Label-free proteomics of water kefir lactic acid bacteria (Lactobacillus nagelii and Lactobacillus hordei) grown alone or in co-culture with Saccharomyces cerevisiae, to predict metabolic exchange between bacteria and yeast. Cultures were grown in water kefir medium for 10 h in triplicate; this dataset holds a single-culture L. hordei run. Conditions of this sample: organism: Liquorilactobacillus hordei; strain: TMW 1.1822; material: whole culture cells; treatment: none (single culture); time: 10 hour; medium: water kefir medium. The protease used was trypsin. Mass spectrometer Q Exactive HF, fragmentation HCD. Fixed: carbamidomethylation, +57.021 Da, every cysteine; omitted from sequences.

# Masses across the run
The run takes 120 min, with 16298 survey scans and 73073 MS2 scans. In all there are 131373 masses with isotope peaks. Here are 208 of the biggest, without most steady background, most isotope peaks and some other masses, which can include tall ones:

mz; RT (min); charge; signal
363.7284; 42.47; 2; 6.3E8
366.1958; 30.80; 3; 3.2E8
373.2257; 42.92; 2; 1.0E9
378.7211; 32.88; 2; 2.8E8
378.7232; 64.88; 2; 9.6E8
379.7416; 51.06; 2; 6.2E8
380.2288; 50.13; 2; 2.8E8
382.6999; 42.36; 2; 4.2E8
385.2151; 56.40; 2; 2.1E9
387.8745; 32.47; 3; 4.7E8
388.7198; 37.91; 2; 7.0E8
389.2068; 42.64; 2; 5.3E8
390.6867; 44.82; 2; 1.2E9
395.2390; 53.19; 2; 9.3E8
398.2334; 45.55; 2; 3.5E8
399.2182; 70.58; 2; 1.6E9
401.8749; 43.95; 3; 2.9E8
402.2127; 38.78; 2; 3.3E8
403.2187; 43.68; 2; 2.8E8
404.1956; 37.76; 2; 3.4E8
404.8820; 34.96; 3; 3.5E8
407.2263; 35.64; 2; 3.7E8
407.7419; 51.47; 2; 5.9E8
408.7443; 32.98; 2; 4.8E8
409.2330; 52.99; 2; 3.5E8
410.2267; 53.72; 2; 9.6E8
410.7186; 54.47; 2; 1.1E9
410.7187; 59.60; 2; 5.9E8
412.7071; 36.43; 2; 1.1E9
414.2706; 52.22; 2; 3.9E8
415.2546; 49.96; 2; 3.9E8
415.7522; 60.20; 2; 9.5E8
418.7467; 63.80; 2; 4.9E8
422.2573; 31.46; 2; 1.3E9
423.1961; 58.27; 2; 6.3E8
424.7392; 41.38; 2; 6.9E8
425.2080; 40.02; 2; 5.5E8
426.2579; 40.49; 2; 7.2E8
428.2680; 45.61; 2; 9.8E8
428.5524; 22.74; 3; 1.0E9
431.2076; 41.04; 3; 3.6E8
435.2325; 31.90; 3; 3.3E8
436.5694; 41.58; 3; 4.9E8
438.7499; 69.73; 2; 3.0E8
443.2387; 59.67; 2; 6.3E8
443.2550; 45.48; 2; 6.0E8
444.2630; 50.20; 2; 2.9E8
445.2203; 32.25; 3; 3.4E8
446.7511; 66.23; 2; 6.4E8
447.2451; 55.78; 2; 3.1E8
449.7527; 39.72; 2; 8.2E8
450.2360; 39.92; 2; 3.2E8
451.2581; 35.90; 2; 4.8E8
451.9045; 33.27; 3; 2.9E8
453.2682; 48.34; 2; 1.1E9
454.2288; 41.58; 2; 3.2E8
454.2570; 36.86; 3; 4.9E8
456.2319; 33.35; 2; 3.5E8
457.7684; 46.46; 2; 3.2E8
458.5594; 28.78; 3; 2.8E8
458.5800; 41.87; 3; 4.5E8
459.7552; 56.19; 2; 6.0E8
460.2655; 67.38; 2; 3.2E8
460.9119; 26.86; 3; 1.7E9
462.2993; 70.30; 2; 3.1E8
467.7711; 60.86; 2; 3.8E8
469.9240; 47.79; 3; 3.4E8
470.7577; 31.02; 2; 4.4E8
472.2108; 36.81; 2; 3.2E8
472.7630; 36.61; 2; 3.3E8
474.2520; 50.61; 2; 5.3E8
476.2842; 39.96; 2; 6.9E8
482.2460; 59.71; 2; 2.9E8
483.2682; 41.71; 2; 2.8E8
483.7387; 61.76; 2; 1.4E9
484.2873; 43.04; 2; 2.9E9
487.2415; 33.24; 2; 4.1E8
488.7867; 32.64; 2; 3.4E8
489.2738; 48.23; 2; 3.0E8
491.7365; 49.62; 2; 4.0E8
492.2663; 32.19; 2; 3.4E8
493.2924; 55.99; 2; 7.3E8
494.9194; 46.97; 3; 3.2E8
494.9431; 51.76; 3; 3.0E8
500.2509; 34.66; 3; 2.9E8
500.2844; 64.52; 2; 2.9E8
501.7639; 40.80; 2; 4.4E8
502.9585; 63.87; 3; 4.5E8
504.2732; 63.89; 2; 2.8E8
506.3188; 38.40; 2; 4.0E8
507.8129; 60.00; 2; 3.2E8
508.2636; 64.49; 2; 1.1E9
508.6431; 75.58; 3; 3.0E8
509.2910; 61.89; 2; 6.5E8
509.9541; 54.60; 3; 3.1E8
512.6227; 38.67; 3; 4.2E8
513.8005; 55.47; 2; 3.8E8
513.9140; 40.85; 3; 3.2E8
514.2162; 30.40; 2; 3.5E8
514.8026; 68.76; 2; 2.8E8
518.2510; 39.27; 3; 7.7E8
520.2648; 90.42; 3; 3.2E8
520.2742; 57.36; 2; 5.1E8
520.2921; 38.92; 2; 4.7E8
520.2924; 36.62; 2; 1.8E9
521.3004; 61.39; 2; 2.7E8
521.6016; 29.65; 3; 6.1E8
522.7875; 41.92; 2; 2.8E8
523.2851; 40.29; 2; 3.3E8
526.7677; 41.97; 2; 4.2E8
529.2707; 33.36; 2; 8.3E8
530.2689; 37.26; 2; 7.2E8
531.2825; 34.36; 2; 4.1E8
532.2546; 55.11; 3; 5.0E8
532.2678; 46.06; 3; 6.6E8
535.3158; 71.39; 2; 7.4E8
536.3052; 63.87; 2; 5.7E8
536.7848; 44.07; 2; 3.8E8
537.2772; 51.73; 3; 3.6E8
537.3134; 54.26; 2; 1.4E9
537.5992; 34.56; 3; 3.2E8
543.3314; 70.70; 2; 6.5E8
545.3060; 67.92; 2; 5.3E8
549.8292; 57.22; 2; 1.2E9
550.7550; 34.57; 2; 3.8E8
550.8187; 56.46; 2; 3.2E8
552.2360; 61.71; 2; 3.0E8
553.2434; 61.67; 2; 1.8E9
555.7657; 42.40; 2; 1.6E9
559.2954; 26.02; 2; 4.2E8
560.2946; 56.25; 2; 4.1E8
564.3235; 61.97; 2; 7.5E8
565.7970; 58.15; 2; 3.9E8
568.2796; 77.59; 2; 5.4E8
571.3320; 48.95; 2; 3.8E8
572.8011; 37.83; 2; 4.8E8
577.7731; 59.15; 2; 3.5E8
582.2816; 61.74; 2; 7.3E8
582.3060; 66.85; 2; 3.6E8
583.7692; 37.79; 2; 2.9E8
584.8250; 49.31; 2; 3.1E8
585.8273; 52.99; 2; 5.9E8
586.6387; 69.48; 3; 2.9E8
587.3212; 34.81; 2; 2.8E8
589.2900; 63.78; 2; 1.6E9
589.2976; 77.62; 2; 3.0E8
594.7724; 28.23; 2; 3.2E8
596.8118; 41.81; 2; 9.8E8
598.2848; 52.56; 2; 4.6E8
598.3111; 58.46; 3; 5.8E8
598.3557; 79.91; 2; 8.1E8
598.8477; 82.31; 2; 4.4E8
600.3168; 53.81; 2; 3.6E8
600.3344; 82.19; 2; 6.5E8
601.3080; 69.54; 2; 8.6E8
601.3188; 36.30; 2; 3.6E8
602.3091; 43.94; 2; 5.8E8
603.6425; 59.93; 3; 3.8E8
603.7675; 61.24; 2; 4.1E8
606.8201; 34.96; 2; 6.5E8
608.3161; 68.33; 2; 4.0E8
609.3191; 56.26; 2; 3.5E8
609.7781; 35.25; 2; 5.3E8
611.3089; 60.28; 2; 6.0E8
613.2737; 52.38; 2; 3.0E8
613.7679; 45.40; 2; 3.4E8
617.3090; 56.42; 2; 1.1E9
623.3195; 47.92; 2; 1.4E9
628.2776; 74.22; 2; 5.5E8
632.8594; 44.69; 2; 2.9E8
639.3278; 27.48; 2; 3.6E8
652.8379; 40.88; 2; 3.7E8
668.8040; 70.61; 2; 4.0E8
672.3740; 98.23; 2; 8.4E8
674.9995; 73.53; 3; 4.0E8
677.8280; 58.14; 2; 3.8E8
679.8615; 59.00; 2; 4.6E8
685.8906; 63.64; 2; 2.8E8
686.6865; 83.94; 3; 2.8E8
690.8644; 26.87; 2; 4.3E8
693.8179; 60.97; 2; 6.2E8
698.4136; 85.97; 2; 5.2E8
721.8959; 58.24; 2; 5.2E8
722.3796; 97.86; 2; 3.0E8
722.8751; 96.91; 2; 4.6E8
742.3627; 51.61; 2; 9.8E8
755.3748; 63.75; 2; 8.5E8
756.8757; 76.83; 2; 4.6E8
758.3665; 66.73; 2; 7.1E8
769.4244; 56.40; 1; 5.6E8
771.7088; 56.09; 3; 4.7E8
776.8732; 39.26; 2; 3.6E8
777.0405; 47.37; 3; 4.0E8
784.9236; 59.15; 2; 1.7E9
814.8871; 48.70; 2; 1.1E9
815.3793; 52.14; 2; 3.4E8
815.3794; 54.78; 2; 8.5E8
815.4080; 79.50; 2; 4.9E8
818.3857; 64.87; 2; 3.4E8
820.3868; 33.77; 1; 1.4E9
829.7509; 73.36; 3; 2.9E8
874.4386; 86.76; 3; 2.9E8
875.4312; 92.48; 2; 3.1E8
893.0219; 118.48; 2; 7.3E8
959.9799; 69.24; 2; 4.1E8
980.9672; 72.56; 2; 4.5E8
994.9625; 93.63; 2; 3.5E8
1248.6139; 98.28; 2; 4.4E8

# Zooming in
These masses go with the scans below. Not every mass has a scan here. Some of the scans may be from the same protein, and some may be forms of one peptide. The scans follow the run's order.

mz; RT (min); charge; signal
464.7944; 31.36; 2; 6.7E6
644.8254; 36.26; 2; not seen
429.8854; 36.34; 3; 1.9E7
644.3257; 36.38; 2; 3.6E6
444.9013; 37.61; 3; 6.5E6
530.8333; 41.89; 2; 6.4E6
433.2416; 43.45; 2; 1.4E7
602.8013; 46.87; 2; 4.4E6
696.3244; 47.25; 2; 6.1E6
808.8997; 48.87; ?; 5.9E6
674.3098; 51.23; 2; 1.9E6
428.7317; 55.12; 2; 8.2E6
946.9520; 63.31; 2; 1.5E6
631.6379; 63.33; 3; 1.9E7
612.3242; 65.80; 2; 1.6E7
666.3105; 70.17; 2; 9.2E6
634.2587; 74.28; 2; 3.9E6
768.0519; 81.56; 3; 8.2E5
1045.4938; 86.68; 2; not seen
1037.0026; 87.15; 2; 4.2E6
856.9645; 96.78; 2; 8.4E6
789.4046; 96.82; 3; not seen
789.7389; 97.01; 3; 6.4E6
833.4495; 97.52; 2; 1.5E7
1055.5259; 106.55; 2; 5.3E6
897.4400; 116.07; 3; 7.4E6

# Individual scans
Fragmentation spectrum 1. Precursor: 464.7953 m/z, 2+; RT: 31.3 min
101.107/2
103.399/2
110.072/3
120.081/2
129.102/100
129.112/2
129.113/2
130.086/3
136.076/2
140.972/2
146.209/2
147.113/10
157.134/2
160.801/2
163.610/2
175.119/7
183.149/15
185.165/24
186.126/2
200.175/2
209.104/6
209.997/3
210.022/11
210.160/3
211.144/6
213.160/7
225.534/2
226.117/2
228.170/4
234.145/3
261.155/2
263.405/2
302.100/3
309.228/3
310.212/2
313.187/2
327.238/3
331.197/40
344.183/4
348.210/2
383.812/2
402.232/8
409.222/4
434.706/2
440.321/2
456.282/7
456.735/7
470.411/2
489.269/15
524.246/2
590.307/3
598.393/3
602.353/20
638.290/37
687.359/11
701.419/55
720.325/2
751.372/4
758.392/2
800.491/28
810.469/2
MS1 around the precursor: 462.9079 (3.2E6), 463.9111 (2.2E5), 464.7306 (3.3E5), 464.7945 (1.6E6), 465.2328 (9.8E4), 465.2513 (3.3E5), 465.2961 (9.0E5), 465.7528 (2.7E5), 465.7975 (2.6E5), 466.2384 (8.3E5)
Peptide: KVSIVSAPK
Certainty: 0.35
Also possible: KVSIVASPK (0.15)
The order of two neighbouring residues is in doubt.
Protein: Serine/threonine protein kinase (BSQ50_05065, A0A3Q8CM37, Liquorilactobacillus nagelii), if the peptide is right
What each peak is (first sequence): y1-H2O at 129.102, y7 at 701.419, y8 at 800.491, y1 at 147.113, y4 at 402.232, prec-NH3(2+) at 456.282, b2-NH3 at 211.144, b2 at 228.170, b2-H2O at 210.160, y1-NH3 at 130.086, a2 at 200.175, a1 at 101.107

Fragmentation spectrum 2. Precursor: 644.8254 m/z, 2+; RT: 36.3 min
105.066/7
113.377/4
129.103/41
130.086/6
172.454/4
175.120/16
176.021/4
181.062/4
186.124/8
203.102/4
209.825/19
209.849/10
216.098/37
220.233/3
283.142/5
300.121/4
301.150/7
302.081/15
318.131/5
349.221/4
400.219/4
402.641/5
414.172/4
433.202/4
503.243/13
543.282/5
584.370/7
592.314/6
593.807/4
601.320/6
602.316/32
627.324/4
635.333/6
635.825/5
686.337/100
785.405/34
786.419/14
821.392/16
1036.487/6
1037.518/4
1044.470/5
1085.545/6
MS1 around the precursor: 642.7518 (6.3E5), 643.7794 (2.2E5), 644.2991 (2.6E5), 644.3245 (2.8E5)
Peptide: TTDGKVPNNWR picked at isotope +1
Certainty: 0.99
Protein: Glucohydrolase (BSQ49_09930, A0A3S6QR05, Liquorilactobacillus hordei)
What each peak is: y5 at 686.337, y6 at 785.405, b6 at 602.316, y1 at 175.120, b5 at 503.243, internal GK at 186.124, internal DGK at 301.150, prec-H2O(2+) at 635.333, y9 at 1085.545, b3 at 318.131, y9(2+) at 543.282, b3-H2O at 300.121, b2 at 203.102, internal DGKV at 400.219, y10(2+) at 593.807

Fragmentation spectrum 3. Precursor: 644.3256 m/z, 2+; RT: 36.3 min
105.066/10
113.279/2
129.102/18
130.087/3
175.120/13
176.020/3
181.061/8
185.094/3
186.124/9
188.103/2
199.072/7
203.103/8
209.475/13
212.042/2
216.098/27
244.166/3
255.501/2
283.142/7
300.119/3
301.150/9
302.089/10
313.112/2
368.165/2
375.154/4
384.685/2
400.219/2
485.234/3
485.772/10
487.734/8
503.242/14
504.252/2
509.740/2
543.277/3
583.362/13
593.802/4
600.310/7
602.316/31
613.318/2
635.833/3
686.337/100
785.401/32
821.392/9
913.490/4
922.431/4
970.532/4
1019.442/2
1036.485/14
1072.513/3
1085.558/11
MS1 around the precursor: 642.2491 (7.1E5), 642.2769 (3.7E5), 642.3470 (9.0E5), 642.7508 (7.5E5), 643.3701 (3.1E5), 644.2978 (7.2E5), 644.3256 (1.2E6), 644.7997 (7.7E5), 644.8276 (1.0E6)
Peptide: TTDGKVPNNWR
Certainty: 0.99
Protein: Glucohydrolase (BSQ49_09930, A0A3S6QR05, Liquorilactobacillus hordei)
What each peak is: y5 at 686.337, y6 at 785.401, b6 at 602.316, b5 at 503.242, y1 at 175.120, y9 at 1085.558, y8(2+) at 485.772, internal GK at 186.124, internal DGK at 301.150, b2 at 203.103, b4 at 375.154, y10(2+) at 593.802, y8 at 970.532, y7 at 913.490, y9(2+) at 543.277, b5-H2O at 485.234, b3-H2O at 300.119, b2-H2O at 185.094, internal DGKV at 400.219

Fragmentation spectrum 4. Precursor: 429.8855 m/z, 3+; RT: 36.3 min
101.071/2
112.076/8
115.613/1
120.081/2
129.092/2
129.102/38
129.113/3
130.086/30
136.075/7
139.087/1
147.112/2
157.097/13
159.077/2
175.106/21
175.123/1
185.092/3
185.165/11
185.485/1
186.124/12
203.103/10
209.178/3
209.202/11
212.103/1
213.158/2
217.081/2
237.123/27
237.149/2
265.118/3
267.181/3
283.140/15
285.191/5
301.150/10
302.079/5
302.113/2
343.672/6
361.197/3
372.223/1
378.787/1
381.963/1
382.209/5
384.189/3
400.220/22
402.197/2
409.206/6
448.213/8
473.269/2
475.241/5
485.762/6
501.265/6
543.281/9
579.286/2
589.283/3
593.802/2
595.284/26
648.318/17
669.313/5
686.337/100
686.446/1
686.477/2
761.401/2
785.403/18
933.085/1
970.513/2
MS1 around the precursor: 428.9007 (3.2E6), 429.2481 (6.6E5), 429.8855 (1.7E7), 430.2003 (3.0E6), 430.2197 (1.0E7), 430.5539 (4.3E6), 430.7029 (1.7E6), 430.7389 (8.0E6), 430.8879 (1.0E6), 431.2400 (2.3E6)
Same neutral mass as scan 3, in a different charge state and at about the same time. Recurring here: scan 3's b2, y5, y6, y8, y8(2+), y9(2+) and y10(2+).
Peptide: TTDGKVPNNWR
Certainty: 0.99
Protein: Glucohydrolase (BSQ49_09930, A0A3S6QR05, Liquorilactobacillus hordei)
What each peak is: y5 at 686.337, internal DGKV at 400.220, a2 at 175.106, y6 at 785.403, b2 at 203.103, internal DGK at 301.150, y9(2+) at 543.281, y8(2+) at 485.762, y5(2+) at 343.672, y3 at 475.241, internal GKV at 285.191, y5-NH3 at 669.313, y4 at 589.283, immonium R at 129.113, b2-H2O at 185.092, y2 at 361.197, internal TDGK at 402.197, y10(2+) at 593.802, y8 at 970.513

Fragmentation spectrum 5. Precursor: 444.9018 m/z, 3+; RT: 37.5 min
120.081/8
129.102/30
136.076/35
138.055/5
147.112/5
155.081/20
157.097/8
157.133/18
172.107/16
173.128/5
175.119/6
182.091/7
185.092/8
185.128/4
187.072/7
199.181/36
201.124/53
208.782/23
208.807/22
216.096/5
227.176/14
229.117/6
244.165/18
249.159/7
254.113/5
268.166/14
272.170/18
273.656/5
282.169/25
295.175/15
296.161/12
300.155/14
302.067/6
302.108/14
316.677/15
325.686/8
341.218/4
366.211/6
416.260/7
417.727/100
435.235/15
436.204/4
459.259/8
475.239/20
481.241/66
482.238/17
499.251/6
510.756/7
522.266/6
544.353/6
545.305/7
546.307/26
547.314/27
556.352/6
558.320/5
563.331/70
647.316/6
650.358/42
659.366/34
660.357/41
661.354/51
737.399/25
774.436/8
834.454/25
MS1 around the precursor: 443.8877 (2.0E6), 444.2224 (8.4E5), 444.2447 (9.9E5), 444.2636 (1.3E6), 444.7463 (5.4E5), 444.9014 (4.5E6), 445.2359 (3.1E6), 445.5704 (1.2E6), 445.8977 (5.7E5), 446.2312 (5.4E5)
Peptide: QALADPSSPYRK
Certainty: 0.99
Protein: Glucohydrolase (BSQ49_09930, A0A3S6QR05, Liquorilactobacillus hordei)
What each peak is: y7(2+) at 417.727, y4 at 563.331, b5-H2O at 481.241, y5 at 650.358, immonium Y at 136.076, y1-H2O at 129.102, y4-NH3 at 546.307, y4(2+) at 282.169, y6 at 737.399, y7 at 834.454, y8(2+) at 475.239, internal AL-CO at 157.133, a2 at 172.107, b3-H2O at 295.175, y5-H2O(2+) at 316.677, internal LAD at 300.155, b3-NH3 at 296.161, y5(2+) at 325.686, internal PS at 185.092, internal PS-CO at 157.097, b2-H2O at 182.091, y9(2+) at 510.756, internal AD at 187.072, b5 at 499.251, b4-H2O at 366.211, y1 at 147.112, y4-NH3(2+) at 273.656, internal AL at 185.128

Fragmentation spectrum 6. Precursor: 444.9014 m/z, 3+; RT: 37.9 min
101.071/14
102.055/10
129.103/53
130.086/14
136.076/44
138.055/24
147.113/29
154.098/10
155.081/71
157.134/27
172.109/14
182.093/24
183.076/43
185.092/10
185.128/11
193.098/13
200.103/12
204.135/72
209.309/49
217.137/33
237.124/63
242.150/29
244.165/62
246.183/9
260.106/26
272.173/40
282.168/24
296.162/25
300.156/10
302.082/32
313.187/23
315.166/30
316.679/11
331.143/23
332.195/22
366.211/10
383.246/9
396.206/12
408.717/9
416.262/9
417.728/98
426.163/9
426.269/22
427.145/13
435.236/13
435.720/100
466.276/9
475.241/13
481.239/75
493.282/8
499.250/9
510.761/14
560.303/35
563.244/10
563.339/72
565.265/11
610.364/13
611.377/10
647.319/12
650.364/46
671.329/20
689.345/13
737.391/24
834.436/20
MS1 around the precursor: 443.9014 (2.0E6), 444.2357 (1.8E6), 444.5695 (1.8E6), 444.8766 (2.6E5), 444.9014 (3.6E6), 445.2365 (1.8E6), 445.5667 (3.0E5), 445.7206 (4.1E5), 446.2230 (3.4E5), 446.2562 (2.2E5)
Same precursor as scan 5 and at about the same time. The peaks in common include scan 5's y4, y4(2+), y5, y6, y7, y7(2+), y8(2+) and y9(2+).
Peptide: QALADPSSPYRK
Certainty: 0.99
Protein: Glucohydrolase (BSQ49_09930, A0A3S6QR05, Liquorilactobacillus hordei)
What each peak is: y7(2+) at 417.728, b5-H2O at 481.239, y4 at 563.339, y1-H2O at 129.103, y5 at 650.364, immonium Y at 136.076, b2-NH3 at 183.076, y1 at 147.113, b3-NH3 at 296.162, y6 at 737.391, y4(2+) at 282.168, b2-H2O at 182.093, b3 at 313.187, y7 at 834.436, y1-NH3 at 130.086, a2 at 172.109, a1 at 101.071, y9(2+) at 510.761, y8(2+) at 475.241, b2 at 200.103, y5-H2O(2+) at 316.679, internal LAD at 300.156, b4-H2O at 366.211, b5 at 499.250, y7-H2O(2+) at 408.717, y3 at 466.276

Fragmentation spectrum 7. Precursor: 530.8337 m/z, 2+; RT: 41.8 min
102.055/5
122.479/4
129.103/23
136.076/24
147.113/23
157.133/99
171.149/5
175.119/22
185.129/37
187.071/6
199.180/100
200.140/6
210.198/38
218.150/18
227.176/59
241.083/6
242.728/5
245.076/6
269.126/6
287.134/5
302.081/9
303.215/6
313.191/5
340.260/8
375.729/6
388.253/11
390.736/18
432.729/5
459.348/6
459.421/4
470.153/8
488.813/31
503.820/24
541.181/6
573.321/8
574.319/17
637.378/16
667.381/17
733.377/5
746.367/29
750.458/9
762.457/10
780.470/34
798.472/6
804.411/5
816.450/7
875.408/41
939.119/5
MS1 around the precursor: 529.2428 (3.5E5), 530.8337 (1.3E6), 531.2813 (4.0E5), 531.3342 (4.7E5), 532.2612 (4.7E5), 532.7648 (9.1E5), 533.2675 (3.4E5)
Peptide: unknown

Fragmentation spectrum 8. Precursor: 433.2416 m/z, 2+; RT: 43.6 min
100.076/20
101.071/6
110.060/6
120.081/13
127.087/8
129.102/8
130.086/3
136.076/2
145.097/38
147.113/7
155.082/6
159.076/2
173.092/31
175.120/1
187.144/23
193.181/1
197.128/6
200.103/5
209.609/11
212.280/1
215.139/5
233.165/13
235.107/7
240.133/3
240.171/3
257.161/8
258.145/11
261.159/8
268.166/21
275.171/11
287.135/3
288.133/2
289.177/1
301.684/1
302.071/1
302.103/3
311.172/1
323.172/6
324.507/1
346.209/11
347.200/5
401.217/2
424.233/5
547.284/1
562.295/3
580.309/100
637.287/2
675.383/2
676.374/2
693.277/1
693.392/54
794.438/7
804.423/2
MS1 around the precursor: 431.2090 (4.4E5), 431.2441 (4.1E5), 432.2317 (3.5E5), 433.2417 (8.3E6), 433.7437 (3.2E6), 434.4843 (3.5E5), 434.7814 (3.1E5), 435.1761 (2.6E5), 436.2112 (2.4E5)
Peptide: ATIFSAQK
Certainty: 0.99
Protein: Glucohydrolase (BSQ49_09930, A0A3S6QR05, Liquorilactobacillus hordei)
What each peak is: y5 at 580.309, y6 at 693.392, a2 at 145.097, b2 at 173.092, internal TI-CO at 187.144, b3-H2O at 268.166, immonium F at 120.081, internal IF-CO at 233.165, y2-NH3 at 258.145, y2 at 275.171, y3 at 346.209, y1-H2O at 129.102, y2-H2O at 257.161, internal IF at 261.159, y1 at 147.113, internal FS at 235.107, y7 at 794.438, internal TI-H2O at 197.128, immonium Q at 101.071, b2-H2O at 155.082, internal TI at 215.139, y6(2+) at 347.200, prec-H2O(2+) at 424.233, internal AQ at 200.103, y5-H2O at 562.295, y1-NH3 at 130.086, internal SAQ at 287.135, internal SA at 159.076, y6-H2O at 675.383

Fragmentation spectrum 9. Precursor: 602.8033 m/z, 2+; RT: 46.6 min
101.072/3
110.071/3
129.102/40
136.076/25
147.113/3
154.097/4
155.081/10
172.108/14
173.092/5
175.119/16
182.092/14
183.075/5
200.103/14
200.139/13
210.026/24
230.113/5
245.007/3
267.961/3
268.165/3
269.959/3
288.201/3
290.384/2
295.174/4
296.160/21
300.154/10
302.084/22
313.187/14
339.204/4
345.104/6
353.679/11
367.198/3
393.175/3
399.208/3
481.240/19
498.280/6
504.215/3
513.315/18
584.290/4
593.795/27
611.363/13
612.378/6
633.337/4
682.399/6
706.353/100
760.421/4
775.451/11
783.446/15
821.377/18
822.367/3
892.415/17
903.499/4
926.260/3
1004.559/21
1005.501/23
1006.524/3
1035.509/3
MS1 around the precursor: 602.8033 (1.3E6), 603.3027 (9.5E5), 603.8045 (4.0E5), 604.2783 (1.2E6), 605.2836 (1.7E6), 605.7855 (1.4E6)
Compared with scan 6, the neutral mass is about 128.09 Da lighter. The peaks in common include scan 6's b2 and b3. Moved by the same mass, divided by the ion's charge: that scan's y7 to 706.353 (y6 here), y7(2+) to 353.679 (y6(2+) here).
Peptide: QALADPSSPYR
Certainty: 0.99
Protein: Glucohydrolase (BSQ49_09930, A0A3S6QR05, Liquorilactobacillus hordei)
What each peak is: y6 at 706.353, prec-H2O(2+) at 593.795, immonium Y at 136.076, y9 at 1005.501, b3-NH3 at 296.160, b5-H2O at 481.240, y7 at 821.377, y8 at 892.415, y1 at 175.119, a2 at 172.108, b2-H2O at 182.092, b3 at 313.187, b2 at 200.103, y6(2+) at 353.679, internal LAD at 300.154, b2-NH3 at 183.075, b3-H2O at 295.174, a1 at 101.072, b4-NH3 at 367.198
Probable co-eluting peptide: EAGYTAIVSHR/2 at m/z 602.31, with y3 at 399.208, y4 at 498.280, y5 at 611.363, y6 at 682.399, y7 at 783.446

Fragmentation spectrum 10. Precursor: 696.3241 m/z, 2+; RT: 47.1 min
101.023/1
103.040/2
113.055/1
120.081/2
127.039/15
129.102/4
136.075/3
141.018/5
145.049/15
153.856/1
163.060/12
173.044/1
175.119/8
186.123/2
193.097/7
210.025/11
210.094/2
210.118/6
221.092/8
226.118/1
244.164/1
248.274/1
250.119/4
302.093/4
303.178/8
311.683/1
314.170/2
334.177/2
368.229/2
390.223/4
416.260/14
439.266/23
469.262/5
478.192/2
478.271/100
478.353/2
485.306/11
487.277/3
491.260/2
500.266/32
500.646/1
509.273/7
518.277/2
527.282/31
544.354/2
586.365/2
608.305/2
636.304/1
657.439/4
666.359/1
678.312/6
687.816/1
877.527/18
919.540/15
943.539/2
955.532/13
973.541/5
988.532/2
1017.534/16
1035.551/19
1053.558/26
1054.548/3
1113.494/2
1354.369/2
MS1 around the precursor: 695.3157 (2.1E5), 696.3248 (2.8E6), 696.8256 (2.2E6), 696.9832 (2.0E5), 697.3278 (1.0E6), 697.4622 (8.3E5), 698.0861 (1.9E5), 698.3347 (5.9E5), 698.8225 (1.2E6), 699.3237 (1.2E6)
Peptide: unassigned

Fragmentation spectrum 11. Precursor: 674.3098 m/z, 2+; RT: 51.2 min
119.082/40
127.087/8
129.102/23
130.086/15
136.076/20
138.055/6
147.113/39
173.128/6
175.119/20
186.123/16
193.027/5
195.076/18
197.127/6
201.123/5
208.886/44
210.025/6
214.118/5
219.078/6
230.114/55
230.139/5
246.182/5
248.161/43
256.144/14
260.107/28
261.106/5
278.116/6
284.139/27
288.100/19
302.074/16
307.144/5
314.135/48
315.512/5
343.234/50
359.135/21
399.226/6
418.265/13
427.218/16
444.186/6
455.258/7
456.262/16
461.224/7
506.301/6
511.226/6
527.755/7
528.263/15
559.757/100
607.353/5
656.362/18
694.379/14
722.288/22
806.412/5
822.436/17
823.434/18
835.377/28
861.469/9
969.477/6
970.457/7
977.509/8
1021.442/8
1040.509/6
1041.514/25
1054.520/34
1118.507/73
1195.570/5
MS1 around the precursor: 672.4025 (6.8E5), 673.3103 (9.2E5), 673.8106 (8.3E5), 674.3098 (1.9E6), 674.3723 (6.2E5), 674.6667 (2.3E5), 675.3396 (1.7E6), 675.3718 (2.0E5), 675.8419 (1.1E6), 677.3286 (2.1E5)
Peptide: TQPWLNM[+15.9949]GNDR
Certainty: 0.98
Protein: Glucohydrolase (BSQ49_09930, A0A3S6QR05, Liquorilactobacillus hordei)
What each peak is: y9(2+) at 559.757, y9 at 1118.507, b2 at 230.114, y7 at 835.377, y6 at 722.288, y1 at 175.119, y8 at 1021.442, y9-CH4SO(2+) at 527.755, y4-NH3 at 444.186, y8(2+) at 511.226

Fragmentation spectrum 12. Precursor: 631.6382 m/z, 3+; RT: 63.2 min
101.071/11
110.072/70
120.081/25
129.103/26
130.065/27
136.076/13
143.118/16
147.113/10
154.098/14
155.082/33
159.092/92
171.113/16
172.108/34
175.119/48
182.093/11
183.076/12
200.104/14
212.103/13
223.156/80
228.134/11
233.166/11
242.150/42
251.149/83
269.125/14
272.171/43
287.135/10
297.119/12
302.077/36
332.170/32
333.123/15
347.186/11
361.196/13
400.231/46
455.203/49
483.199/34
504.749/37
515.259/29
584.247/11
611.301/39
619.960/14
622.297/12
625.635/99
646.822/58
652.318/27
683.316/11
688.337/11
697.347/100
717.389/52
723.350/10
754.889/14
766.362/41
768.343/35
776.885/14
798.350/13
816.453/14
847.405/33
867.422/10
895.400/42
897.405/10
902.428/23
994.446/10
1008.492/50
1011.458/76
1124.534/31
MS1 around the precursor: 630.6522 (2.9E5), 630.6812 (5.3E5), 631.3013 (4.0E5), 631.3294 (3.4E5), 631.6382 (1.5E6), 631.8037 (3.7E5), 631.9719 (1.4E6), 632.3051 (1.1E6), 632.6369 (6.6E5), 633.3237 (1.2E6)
Peptide: QAGGWTANVLENHDQPR
Certainty: 0.99
Protein: Glucohydrolase (BSQ49_09930, A0A3S6QR05, Liquorilactobacillus hordei)
What each peak is: y12(2+) at 697.347, prec-H2O(3+) at 625.635, immonium W at 159.092, immonium H at 110.072, y11(2+) at 646.822, y8 at 1008.492, y1 at 175.119, y3 at 400.231, y2 at 272.171, y7 at 895.400, y6 at 766.362, y10(2+) at 611.301, y8(2+) at 504.749, b8-H2O at 768.343, b5-NH3 at 483.199, a2 at 172.108, y15(2+) at 847.405, y4 at 515.259, y5 at 652.318, internal TAN-H2O at 269.125, b2 at 200.104, b2-NH3 at 183.076, b4-NH3 at 297.119, b2-H2O at 182.093, a1 at 101.071, b6-NH3 at 584.247, y12-H2O(2+) at 688.337, internal TAN at 287.135

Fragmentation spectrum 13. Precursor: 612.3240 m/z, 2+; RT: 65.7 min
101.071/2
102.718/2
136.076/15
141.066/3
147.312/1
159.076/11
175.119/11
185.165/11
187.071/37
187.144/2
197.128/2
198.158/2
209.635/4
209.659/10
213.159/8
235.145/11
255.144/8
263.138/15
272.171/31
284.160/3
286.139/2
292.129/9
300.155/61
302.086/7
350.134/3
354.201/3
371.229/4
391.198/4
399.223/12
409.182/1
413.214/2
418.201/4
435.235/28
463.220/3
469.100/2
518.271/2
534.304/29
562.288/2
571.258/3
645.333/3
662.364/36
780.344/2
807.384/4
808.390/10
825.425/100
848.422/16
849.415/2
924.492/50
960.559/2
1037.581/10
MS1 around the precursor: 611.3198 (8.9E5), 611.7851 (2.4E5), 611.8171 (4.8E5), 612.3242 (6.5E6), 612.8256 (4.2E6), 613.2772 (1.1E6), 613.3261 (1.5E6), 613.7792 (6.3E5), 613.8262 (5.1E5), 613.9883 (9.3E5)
Peptide: GEIVYQVYPR
Certainty: 0.99
Protein: Glucohydrolase (BSQ49_09930, A0A3S6QR05, Liquorilactobacillus hordei)
What each peak is: y6 at 825.425, b3 at 300.155, y7 at 924.492, b2 at 187.071, y5 at 662.364, y2 at 272.171, y4 at 534.304, y3 at 435.235, internal VY at 263.138, immonium Y at 136.076, b4 at 399.223, internal VY-CO at 235.145, internal IV-CO at 185.165, a2 at 159.076, y1 at 175.119, y8 at 1037.581, internal YQ at 292.129, internal IV at 213.159, y2-NH3 at 255.144, internal VYQ at 391.198, a4 at 371.229, y5-NH3 at 645.333, immonium Q at 101.071, b5 at 562.288, y6(2+) at 413.214

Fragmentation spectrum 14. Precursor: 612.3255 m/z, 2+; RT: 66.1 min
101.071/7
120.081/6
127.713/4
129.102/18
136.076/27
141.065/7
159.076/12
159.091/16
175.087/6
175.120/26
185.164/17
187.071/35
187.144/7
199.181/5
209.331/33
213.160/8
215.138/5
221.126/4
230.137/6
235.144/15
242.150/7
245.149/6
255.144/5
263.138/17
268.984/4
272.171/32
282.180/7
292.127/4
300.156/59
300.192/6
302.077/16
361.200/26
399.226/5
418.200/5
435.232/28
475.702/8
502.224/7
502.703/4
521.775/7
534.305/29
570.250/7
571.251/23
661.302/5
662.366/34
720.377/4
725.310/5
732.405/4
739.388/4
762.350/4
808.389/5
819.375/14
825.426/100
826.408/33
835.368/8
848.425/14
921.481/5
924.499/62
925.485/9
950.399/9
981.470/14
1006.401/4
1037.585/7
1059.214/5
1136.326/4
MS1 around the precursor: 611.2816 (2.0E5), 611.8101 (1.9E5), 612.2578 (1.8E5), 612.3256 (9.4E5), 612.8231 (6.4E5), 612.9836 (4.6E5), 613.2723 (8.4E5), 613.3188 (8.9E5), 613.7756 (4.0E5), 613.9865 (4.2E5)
Same precursor as scan 13 and at about the same time. Recurring here: scan 13's y1, y2, y3, y4, y5, y6, y7 and y8.
Peptide: GEIVYQVYPR
Certainty: 0.99
Protein: Glucohydrolase (BSQ49_09930, A0A3S6QR05, Liquorilactobacillus hordei)
What each peak is: y6 at 825.426, y7 at 924.499, b3 at 300.156, b2 at 187.071, y5 at 662.366, y2 at 272.171, y4 at 534.305, y3 at 435.232, immonium Y at 136.076, y1 at 175.120, internal VY at 263.138, internal IV-CO at 185.164, internal VY-CO at 235.144, a2 at 159.076, internal IV at 213.160, y8 at 1037.585, immonium Q at 101.071, b4 at 399.226, y2-NH3 at 255.144, y6-NH3 at 808.389, internal YQ at 292.127

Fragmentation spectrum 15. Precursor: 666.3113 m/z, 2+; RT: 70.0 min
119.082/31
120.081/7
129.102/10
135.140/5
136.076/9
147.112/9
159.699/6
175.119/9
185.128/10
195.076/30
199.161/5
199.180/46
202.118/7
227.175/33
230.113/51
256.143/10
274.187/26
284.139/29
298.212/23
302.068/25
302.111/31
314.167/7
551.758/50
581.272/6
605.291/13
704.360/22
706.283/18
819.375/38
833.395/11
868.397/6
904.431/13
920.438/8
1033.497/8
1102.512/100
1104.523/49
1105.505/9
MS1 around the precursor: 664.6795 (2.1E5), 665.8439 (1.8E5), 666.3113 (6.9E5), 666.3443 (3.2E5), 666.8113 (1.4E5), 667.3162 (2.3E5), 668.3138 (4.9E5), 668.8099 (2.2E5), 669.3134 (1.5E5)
Relative to scan 11, this peptide measures about 16.00 Da lighter. The peaks in common include scan 11's b2 and y1. Moved by the same mass, divided by the ion's charge: scan 11's y7 to 819.375, y9 to 1102.512, y9(2+) to 551.758.
Peptide: TQPWLNMGNDR
Certainty: 0.90
Protein: Glucohydrolase (BSQ49_09930, A0A3S6QR05, Liquorilactobacillus hordei)
What each peak is: y9 at 1102.512, b2 at 230.113, y9(2+) at 551.758, y7 at 819.375, y1 at 175.119, a2 at 202.118
Probable co-eluting peptide: ILAEAEVSEDVR/2 at m/z 665.85, with b2 at 227.175, y2 at 274.187, b3 at 298.212, y5 at 605.291, y6 at 704.360, y7 at 833.395, y8 at 904.431, y10 at 1104.523

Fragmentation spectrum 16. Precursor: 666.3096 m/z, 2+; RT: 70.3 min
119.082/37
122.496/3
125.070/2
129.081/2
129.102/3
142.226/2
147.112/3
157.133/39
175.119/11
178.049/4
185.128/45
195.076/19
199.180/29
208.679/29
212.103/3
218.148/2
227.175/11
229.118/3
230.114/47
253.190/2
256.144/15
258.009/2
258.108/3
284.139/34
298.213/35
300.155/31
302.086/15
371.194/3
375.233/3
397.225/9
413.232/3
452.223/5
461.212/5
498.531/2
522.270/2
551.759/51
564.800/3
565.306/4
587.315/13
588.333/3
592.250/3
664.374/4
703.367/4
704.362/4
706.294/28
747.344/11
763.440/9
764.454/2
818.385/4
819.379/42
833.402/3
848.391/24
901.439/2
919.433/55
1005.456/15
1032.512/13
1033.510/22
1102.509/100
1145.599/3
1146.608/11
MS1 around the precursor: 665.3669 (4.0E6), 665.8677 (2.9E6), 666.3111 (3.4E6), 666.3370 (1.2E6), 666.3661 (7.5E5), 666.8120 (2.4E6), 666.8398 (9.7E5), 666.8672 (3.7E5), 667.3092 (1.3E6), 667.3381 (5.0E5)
Same precursor as scan 15 and at about the same time. Shared peaks include scan 15's b2, y1, y7, y9 and y9(2+).
Peptide: TQPWLNMGNDR
Certainty: 0.99
Protein: Glucohydrolase (BSQ49_09930, A0A3S6QR05, Liquorilactobacillus hordei)
What each peak is: y9 at 1102.509, y9(2+) at 551.759, b2 at 230.114, y7 at 819.379, y6 at 706.294, y8 at 1005.456, y1 at 175.119, internal PWL at 397.225, y4 at 461.212, y5 at 592.250, b2-H2O at 212.103
Probable co-eluting peptide: AILITDDEQLAK/2 at m/z 665.37, with y1 at 147.112, b2 at 185.128, y2 at 218.148, b3 at 298.213, y5 at 588.333, y6 at 703.367, y7 at 818.385, y8 at 919.433, y10 at 1145.599

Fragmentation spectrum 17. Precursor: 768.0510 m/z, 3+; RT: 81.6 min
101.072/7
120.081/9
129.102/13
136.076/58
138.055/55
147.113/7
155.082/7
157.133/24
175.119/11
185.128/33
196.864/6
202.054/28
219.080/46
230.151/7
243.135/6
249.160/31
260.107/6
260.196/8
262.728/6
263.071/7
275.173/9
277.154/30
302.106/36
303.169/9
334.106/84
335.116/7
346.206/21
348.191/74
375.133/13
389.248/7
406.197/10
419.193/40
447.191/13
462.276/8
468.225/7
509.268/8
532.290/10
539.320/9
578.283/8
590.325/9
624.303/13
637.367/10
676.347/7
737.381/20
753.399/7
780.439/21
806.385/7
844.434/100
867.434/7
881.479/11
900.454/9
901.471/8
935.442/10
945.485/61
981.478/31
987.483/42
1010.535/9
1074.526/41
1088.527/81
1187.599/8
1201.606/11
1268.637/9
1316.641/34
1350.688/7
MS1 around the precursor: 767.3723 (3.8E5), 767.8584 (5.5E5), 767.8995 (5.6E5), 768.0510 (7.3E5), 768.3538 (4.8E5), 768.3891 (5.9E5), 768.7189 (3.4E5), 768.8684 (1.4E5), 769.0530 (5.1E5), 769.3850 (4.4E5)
Peptide: TKISEFNDVSSINNYQMALK
Certainty: 0.90
Protein: Glucohydrolase (BSQ49_09930, A0A3S6QR05, Liquorilactobacillus hordei)
What each peak is: immonium Y at 136.076, y8 at 981.478, y1-H2O at 129.102, b8 at 935.442, y5 at 590.325, immonium F at 120.081, y11 at 1268.637, y4 at 462.276, y2 at 260.196, y1 at 147.113, immonium Q at 101.072, y6 at 753.399, b8(2+) at 468.225, b2 at 230.151, y7 at 867.434, y12-NH3 at 1350.688
Probable co-eluting peptide: AM[+15.9949]DITSYLDYAQK/2 at m/z 767.86, with b2 at 219.080, y2 at 275.173, b3 at 334.106, y3 at 346.206, b4 at 447.191, y4 at 509.268, y6 at 737.381, y8 at 987.483, y9 at 1088.527, y10 at 1201.606, y11 at 1316.641

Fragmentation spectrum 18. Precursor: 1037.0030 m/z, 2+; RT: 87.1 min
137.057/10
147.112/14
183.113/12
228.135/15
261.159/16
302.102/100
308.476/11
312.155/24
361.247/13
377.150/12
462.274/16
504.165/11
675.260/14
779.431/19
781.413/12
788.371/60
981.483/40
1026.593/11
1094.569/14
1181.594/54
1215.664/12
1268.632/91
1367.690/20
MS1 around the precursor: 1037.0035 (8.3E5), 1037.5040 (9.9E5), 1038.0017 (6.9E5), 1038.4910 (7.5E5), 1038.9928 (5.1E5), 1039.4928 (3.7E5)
Against scan 17, this peptide measures about 229.14 Da lighter. Shared peaks include that scan's y1, y4, y8 and y11.
Peptide: ISEFNDVSSINNYQMALK
Certainty: 0.90
Protein: Glucohydrolase (BSQ49_09930, A0A3S6QR05, Liquorilactobacillus hordei)
What each peak is: y11 at 1268.632, y10 at 1181.594, y8 at 981.483, b3-H2O at 312.155, y12 at 1367.690, y4 at 462.274, internal IN at 228.135, y9 at 1094.569, y1 at 147.112, b2-H2O at 183.113

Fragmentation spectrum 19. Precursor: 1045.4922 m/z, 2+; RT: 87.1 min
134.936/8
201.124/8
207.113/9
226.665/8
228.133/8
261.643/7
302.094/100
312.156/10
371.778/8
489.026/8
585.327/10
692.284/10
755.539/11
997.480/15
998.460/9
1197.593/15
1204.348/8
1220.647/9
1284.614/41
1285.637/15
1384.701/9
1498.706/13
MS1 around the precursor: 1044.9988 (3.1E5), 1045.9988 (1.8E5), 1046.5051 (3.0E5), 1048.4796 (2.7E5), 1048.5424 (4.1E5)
Peptide: ISEFN[+0.9840]DVSSINNYQM[+15.9949]ALK
Certainty: 0.75
Also possible: ISEFNDVSSINNYQM[+15.9949]ALK picked at isotope +1 (0.10)
Deamidation and a 13C precursor both add about 1 Da.
Protein: Glucohydrolase (BSQ49_09930, A0A3S6QR05, Liquorilactobacillus hordei)
What each peak is (first sequence): y11 at 1284.614, y10 at 1197.593, y8 at 997.480, y13 at 1498.706, b3-H2O at 312.156, b2 at 201.124

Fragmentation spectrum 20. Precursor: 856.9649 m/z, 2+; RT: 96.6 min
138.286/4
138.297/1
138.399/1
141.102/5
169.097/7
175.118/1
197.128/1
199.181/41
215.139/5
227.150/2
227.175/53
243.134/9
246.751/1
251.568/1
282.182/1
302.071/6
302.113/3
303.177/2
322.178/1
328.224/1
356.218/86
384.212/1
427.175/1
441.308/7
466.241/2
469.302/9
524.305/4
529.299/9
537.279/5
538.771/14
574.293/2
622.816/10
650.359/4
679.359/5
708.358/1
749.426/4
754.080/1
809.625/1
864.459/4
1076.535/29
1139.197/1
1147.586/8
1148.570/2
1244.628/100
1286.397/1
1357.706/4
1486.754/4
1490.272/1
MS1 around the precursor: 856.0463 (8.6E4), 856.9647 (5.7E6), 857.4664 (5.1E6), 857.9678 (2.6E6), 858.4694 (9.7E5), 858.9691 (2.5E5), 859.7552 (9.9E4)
Peptide: LIELPAPDDVIAYQR
Certainty: 0.99
Protein: Glucohydrolase (BSQ49_09930, A0A3S6QR05, Liquorilactobacillus hordei)
What each peak is: y11 at 1244.628, b3 at 356.218, b2 at 227.175, a2 at 199.181, y9 at 1076.535, y9(2+) at 538.771, y11(2+) at 622.816, internal IE at 243.134, b4 at 469.302, y10 at 1147.586, internal PA at 169.097, a4 at 441.308, internal IE-CO at 215.139, y12(2+) at 679.359, y4 at 537.279, internal PA-CO at 141.102, y5 at 650.359, y7 at 864.459, y6 at 749.426, y13 at 1486.754, y12 at 1357.706, y3 at 466.241, y2 at 303.177, y10(2+) at 574.293, y1 at 175.118, a3 at 328.224, internal LPA at 282.182

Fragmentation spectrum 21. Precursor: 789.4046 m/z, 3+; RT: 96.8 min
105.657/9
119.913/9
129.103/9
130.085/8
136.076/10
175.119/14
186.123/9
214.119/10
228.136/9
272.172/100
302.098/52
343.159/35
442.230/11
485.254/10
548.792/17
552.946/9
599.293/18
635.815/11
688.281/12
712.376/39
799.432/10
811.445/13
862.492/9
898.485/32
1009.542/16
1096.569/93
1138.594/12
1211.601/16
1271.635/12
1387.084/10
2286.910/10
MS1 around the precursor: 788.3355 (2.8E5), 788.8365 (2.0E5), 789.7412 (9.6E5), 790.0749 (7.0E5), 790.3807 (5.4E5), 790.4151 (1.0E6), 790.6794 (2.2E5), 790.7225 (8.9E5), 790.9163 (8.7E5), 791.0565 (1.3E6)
Peptide: QKINVTDENLDPTSVLNFYR
Certainty: 0.90
Protein: Glucohydrolase (BSQ49_09930, A0A3S6QR05, Liquorilactobacillus hordei)
What each peak is: y9 at 1096.569, y5 at 712.376, internal NLD at 343.159, y7 at 898.485, y4 at 599.293, y9(2+) at 548.792, y10 at 1211.601, y1 at 175.119, y6 at 811.445, b11(2+) at 635.815, b7 at 799.432, y3 at 485.254, immonium Y at 136.076, internal NV at 214.119, internal NV-CO at 186.123, internal IN at 228.136

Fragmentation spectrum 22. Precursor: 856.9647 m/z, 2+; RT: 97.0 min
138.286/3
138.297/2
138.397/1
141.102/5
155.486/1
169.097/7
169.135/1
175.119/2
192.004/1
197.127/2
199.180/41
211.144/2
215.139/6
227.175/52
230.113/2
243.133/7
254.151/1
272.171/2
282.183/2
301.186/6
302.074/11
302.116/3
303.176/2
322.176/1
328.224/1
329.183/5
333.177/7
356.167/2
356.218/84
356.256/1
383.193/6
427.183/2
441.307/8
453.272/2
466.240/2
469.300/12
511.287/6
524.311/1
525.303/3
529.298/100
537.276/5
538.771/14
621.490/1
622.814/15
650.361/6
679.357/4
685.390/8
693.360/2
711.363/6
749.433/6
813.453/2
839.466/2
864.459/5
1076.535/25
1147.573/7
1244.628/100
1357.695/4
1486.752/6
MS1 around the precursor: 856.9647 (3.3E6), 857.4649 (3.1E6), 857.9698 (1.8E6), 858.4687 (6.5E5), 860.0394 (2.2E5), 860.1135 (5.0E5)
Same precursor as scan 20 and at about the same time. The peaks in common include that scan's y9, y9(2+), y10, y11, y11(2+), y12, y12(2+) and y13.
Peptide: LIELPAPDDVIAYQR
Certainty: 0.99
Protein: Glucohydrolase (BSQ49_09930, A0A3S6QR05, Liquorilactobacillus hordei)
What each peak is: y11 at 1244.628, b3 at 356.218, b2 at 227.175, a2 at 199.180, y9 at 1076.535, y11(2+) at 622.814, y9(2+) at 538.771, b4 at 469.300, a4 at 441.307, internal PA at 169.097, internal IE at 243.133, y10 at 1147.573, internal IE-CO at 215.139, y6 at 749.433, y13 at 1486.752, y5 at 650.361, y7 at 864.459, internal PA-CO at 141.102, y4 at 537.276, y12 at 1357.695, y12(2+) at 679.357, y3 at 466.240, y1 at 175.119, internal PDDV at 427.183, internal IELP at 453.272, y2 at 303.176, internal LP at 211.144, a3 at 328.224

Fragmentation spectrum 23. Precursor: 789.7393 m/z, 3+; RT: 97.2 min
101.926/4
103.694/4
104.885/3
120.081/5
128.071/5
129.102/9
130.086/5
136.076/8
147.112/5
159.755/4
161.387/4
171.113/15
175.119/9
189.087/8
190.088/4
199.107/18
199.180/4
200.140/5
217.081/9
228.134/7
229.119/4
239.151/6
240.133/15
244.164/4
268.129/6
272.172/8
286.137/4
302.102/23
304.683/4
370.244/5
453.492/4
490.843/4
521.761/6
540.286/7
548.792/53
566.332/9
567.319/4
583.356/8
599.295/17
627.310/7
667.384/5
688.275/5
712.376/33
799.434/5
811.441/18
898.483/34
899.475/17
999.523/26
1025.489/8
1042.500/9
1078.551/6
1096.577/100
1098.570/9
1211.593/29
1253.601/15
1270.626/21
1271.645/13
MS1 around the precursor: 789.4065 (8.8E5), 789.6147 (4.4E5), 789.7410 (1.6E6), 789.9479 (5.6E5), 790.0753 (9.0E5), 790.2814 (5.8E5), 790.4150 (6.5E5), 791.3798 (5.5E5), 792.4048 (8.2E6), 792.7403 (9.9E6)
Peptide: QKINVTDENLDPTSVLNFYR picked at isotope +1
Certainty: 0.99
Protein: Glucohydrolase (BSQ49_09930, A0A3S6QR05, Liquorilactobacillus hordei)
What each peak is: y9 at 1096.577, y9(2+) at 548.792, y7 at 898.483, y5 at 712.376, y10 at 1211.593, y8 at 999.523, b11 at 1270.626, internal PT at 199.107, y6 at 811.441, y4 at 599.295, internal PT-CO at 171.113, b11-NH3 at 1253.601, b2-NH3 at 240.133, internal TD at 217.081, b5-NH3 at 566.332, y1 at 175.119, internal TS at 189.087, immonium Y at 136.076, b5 at 583.356, b9-NH3 at 1025.489, internal IN at 228.134, b9(2+) at 521.761, internal PTS-H2O at 268.129, b2-H2O at 239.151, immonium F at 120.081, b3 at 370.244, internal IN-CO at 200.140, b7 at 799.434, internal LD at 229.119, internal PTS at 286.137

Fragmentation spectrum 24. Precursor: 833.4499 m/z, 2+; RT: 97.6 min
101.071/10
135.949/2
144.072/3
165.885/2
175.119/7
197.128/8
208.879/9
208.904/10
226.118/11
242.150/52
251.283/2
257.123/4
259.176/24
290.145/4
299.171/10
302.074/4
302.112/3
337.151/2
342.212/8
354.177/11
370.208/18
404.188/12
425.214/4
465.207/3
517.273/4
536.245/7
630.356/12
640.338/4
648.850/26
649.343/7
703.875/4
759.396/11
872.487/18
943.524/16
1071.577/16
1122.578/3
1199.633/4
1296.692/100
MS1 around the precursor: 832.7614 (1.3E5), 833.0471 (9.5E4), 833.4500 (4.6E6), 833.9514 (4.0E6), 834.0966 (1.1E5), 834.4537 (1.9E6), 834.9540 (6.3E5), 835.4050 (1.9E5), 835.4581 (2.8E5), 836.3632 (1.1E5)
Peptide: AGLQPQQALELLNDR
Certainty: 0.99
Protein: Glucohydrolase (BSQ49_09930, A0A3S6QR05, Liquorilactobacillus hordei)
What each peak is: y11 at 1296.692, b3 at 242.150, y11(2+) at 648.850, b4 at 370.208, y7 at 872.487, y9 at 1071.577, y8 at 943.524, y5 at 630.356, y3 at 404.188, internal QPQ at 354.177, internal QP at 226.118, y6 at 759.396, internal GLQ at 299.171, a2 at 101.071, a4 at 342.212, y1 at 175.119, y4 at 517.273, y12-H2O(2+) at 703.875, y11-NH3(2+) at 640.338, y2 at 290.145, internal QQ at 257.123, y10 at 1199.633, internal PQQA at 425.214

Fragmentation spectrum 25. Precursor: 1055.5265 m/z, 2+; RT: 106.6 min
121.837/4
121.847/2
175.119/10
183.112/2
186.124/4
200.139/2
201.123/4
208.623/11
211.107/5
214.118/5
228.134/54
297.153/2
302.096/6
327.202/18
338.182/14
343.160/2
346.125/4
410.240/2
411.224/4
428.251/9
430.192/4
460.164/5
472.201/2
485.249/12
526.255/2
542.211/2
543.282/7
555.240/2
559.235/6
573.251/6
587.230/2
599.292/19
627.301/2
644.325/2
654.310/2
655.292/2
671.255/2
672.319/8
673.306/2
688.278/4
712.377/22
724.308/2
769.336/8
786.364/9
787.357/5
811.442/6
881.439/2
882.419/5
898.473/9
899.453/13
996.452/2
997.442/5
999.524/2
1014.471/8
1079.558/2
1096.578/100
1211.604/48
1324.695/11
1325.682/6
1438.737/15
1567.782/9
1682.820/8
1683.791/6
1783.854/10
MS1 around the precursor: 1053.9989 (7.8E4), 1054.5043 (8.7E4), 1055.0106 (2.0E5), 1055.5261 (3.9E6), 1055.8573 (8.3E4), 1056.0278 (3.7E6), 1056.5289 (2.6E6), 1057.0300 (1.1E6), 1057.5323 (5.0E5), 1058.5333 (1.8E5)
Compared with scan 21, the neutral mass is about 256.15 Da lighter. Shared peaks include scan 21's y1, y3, y4, y5, y6, y7, y9 and y10. Moved by the same mass: that scan's b7 to 543.282 (b5 here).
Peptide: INVTDENLDPTSVLNFYR
Certainty: 0.99
Protein: Glucohydrolase (BSQ49_09930, A0A3S6QR05, Liquorilactobacillus hordei)
What each peak is: y9 at 1096.578, b2 at 228.134, y10 at 1211.604, y5 at 712.377, y4 at 599.292, b3 at 327.202, y12 at 1438.737, y2 at 338.182, b8 at 899.453, y3 at 485.249, y11 at 1324.695, y1 at 175.119, y15 at 1783.854, b7 at 786.364, b4 at 428.251, y13 at 1567.782, y7 at 898.473, b7-NH3 at 769.336, b9 at 1014.471, y14 at 1682.820, b6 at 672.319, b5 at 543.282, y6 at 811.442, internal NV at 214.118, b2-NH3 at 211.107, internal TDEN at 460.164, b9-NH3 at 997.442, b8-NH3 at 882.419, b4-NH3 at 411.224, internal NVTD at 430.192, internal NV-CO at 186.124, internal TDE at 346.125, internal VT at 201.123, internal VT-H2O at 183.112, b4-H2O at 410.240, y9-NH3 at 1079.558, y8 at 999.524, b9-H2O at 996.452, b6-NH3 at 655.292, b5-NH3 at 526.255, a6 at 644.325, b6-H2O at 654.310, internal NLD at 343.160, b8-H2O at 881.439, a2 at 200.139, internal DENL at 472.201

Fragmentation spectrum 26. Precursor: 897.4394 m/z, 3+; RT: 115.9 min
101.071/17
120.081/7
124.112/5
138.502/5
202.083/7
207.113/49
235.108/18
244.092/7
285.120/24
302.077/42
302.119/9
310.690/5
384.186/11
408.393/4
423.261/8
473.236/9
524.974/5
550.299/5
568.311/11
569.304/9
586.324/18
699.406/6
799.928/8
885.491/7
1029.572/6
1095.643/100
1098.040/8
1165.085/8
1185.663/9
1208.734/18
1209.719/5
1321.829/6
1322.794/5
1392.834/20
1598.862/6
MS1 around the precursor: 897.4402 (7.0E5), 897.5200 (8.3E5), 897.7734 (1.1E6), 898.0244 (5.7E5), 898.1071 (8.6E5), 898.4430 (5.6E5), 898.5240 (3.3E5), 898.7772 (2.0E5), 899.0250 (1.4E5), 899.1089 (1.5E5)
Peptide: SFQDTNNDGIGDLQGVIQHLDYLK
Certainty: 0.60
Protein: Glucohydrolase (BSQ49_09930, A0A3S6QR05, Liquorilactobacillus hordei), if the peptide is right
What each peak is: a2 at 207.113, b2 at 235.108, immonium Q at 101.071, y10 at 1185.663, y3 at 423.261, y14(2+) at 799.928, immonium F at 120.081, y8 at 1029.572, y14 at 1598.862

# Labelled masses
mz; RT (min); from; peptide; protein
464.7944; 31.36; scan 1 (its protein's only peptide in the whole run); KVSIVSAPK (only a guess); Serine/threonine protein kinase (A0A3Q8CM37), if the peptide is right (rests on one peptide)
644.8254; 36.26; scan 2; TTDGKVPNNWR picked at isotope +1; Glucohydrolase (A0A3S6QR05)
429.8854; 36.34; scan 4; TTDGKVPNNWR; Glucohydrolase (A0A3S6QR05)
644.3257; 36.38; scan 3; TTDGKVPNNWR; Glucohydrolase (A0A3S6QR05)
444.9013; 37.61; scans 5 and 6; QALADPSSPYRK; Glucohydrolase (A0A3S6QR05)
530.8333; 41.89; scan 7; no label; -
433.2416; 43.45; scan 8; ATIFSAQK; Glucohydrolase (A0A3S6QR05)
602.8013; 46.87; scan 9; QALADPSSPYR; Glucohydrolase (A0A3S6QR05)
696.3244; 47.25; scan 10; no label; -
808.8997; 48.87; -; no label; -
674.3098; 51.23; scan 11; TQPWLNM[+15.9949]GNDR; Glucohydrolase (A0A3S6QR05)
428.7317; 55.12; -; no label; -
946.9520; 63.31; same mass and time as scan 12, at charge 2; QAGGWTANVLENHDQPR; Glucohydrolase (A0A3S6QR05)
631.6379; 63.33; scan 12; QAGGWTANVLENHDQPR; Glucohydrolase (A0A3S6QR05)
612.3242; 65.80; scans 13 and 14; GEIVYQVYPR; Glucohydrolase (A0A3S6QR05)
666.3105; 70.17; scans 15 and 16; TQPWLNMGNDR; Glucohydrolase (A0A3S6QR05)
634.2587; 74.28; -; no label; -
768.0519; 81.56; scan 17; TKISEFNDVSSINNYQMALK; Glucohydrolase (A0A3S6QR05)
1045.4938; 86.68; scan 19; ISEFN[+0.9840]DVSSINNYQM[+15.9949]ALK (uncertain); Glucohydrolase (A0A3S6QR05)
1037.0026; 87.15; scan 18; ISEFNDVSSINNYQMALK; Glucohydrolase (A0A3S6QR05)
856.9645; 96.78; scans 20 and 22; LIELPAPDDVIAYQR; Glucohydrolase (A0A3S6QR05)
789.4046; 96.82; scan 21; QKINVTDENLDPTSVLNFYR; Glucohydrolase (A0A3S6QR05)
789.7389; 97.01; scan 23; QKINVTDENLDPTSVLNFYR picked at isotope +1; Glucohydrolase (A0A3S6QR05)
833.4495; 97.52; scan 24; AGLQPQQALELLNDR; Glucohydrolase (A0A3S6QR05)
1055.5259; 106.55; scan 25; INVTDENLDPTSVLNFYR; Glucohydrolase (A0A3S6QR05)
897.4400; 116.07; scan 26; SFQDTNNDGIGDLQGVIQHLDYLK (uncertain); Glucohydrolase (A0A3S6QR05), if the peptide is right

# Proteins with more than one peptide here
- Scans 2, 3, 4, 5, 6, 8, 9, 11, 12, 13, 14, 15, 16, 17, 18, 19, 20, 21, 22, 23, 24 and 25: 13 peptides of Glucohydrolase (BSQ49_09930, A0A3S6QR05, Liquorilactobacillus hordei). These scans cover residues 9-18, 114-125, 132-142, 310-317, 321-337, 384-418, 440-470 and 490-504 of its 559 residues. Scan 26 may belong here too.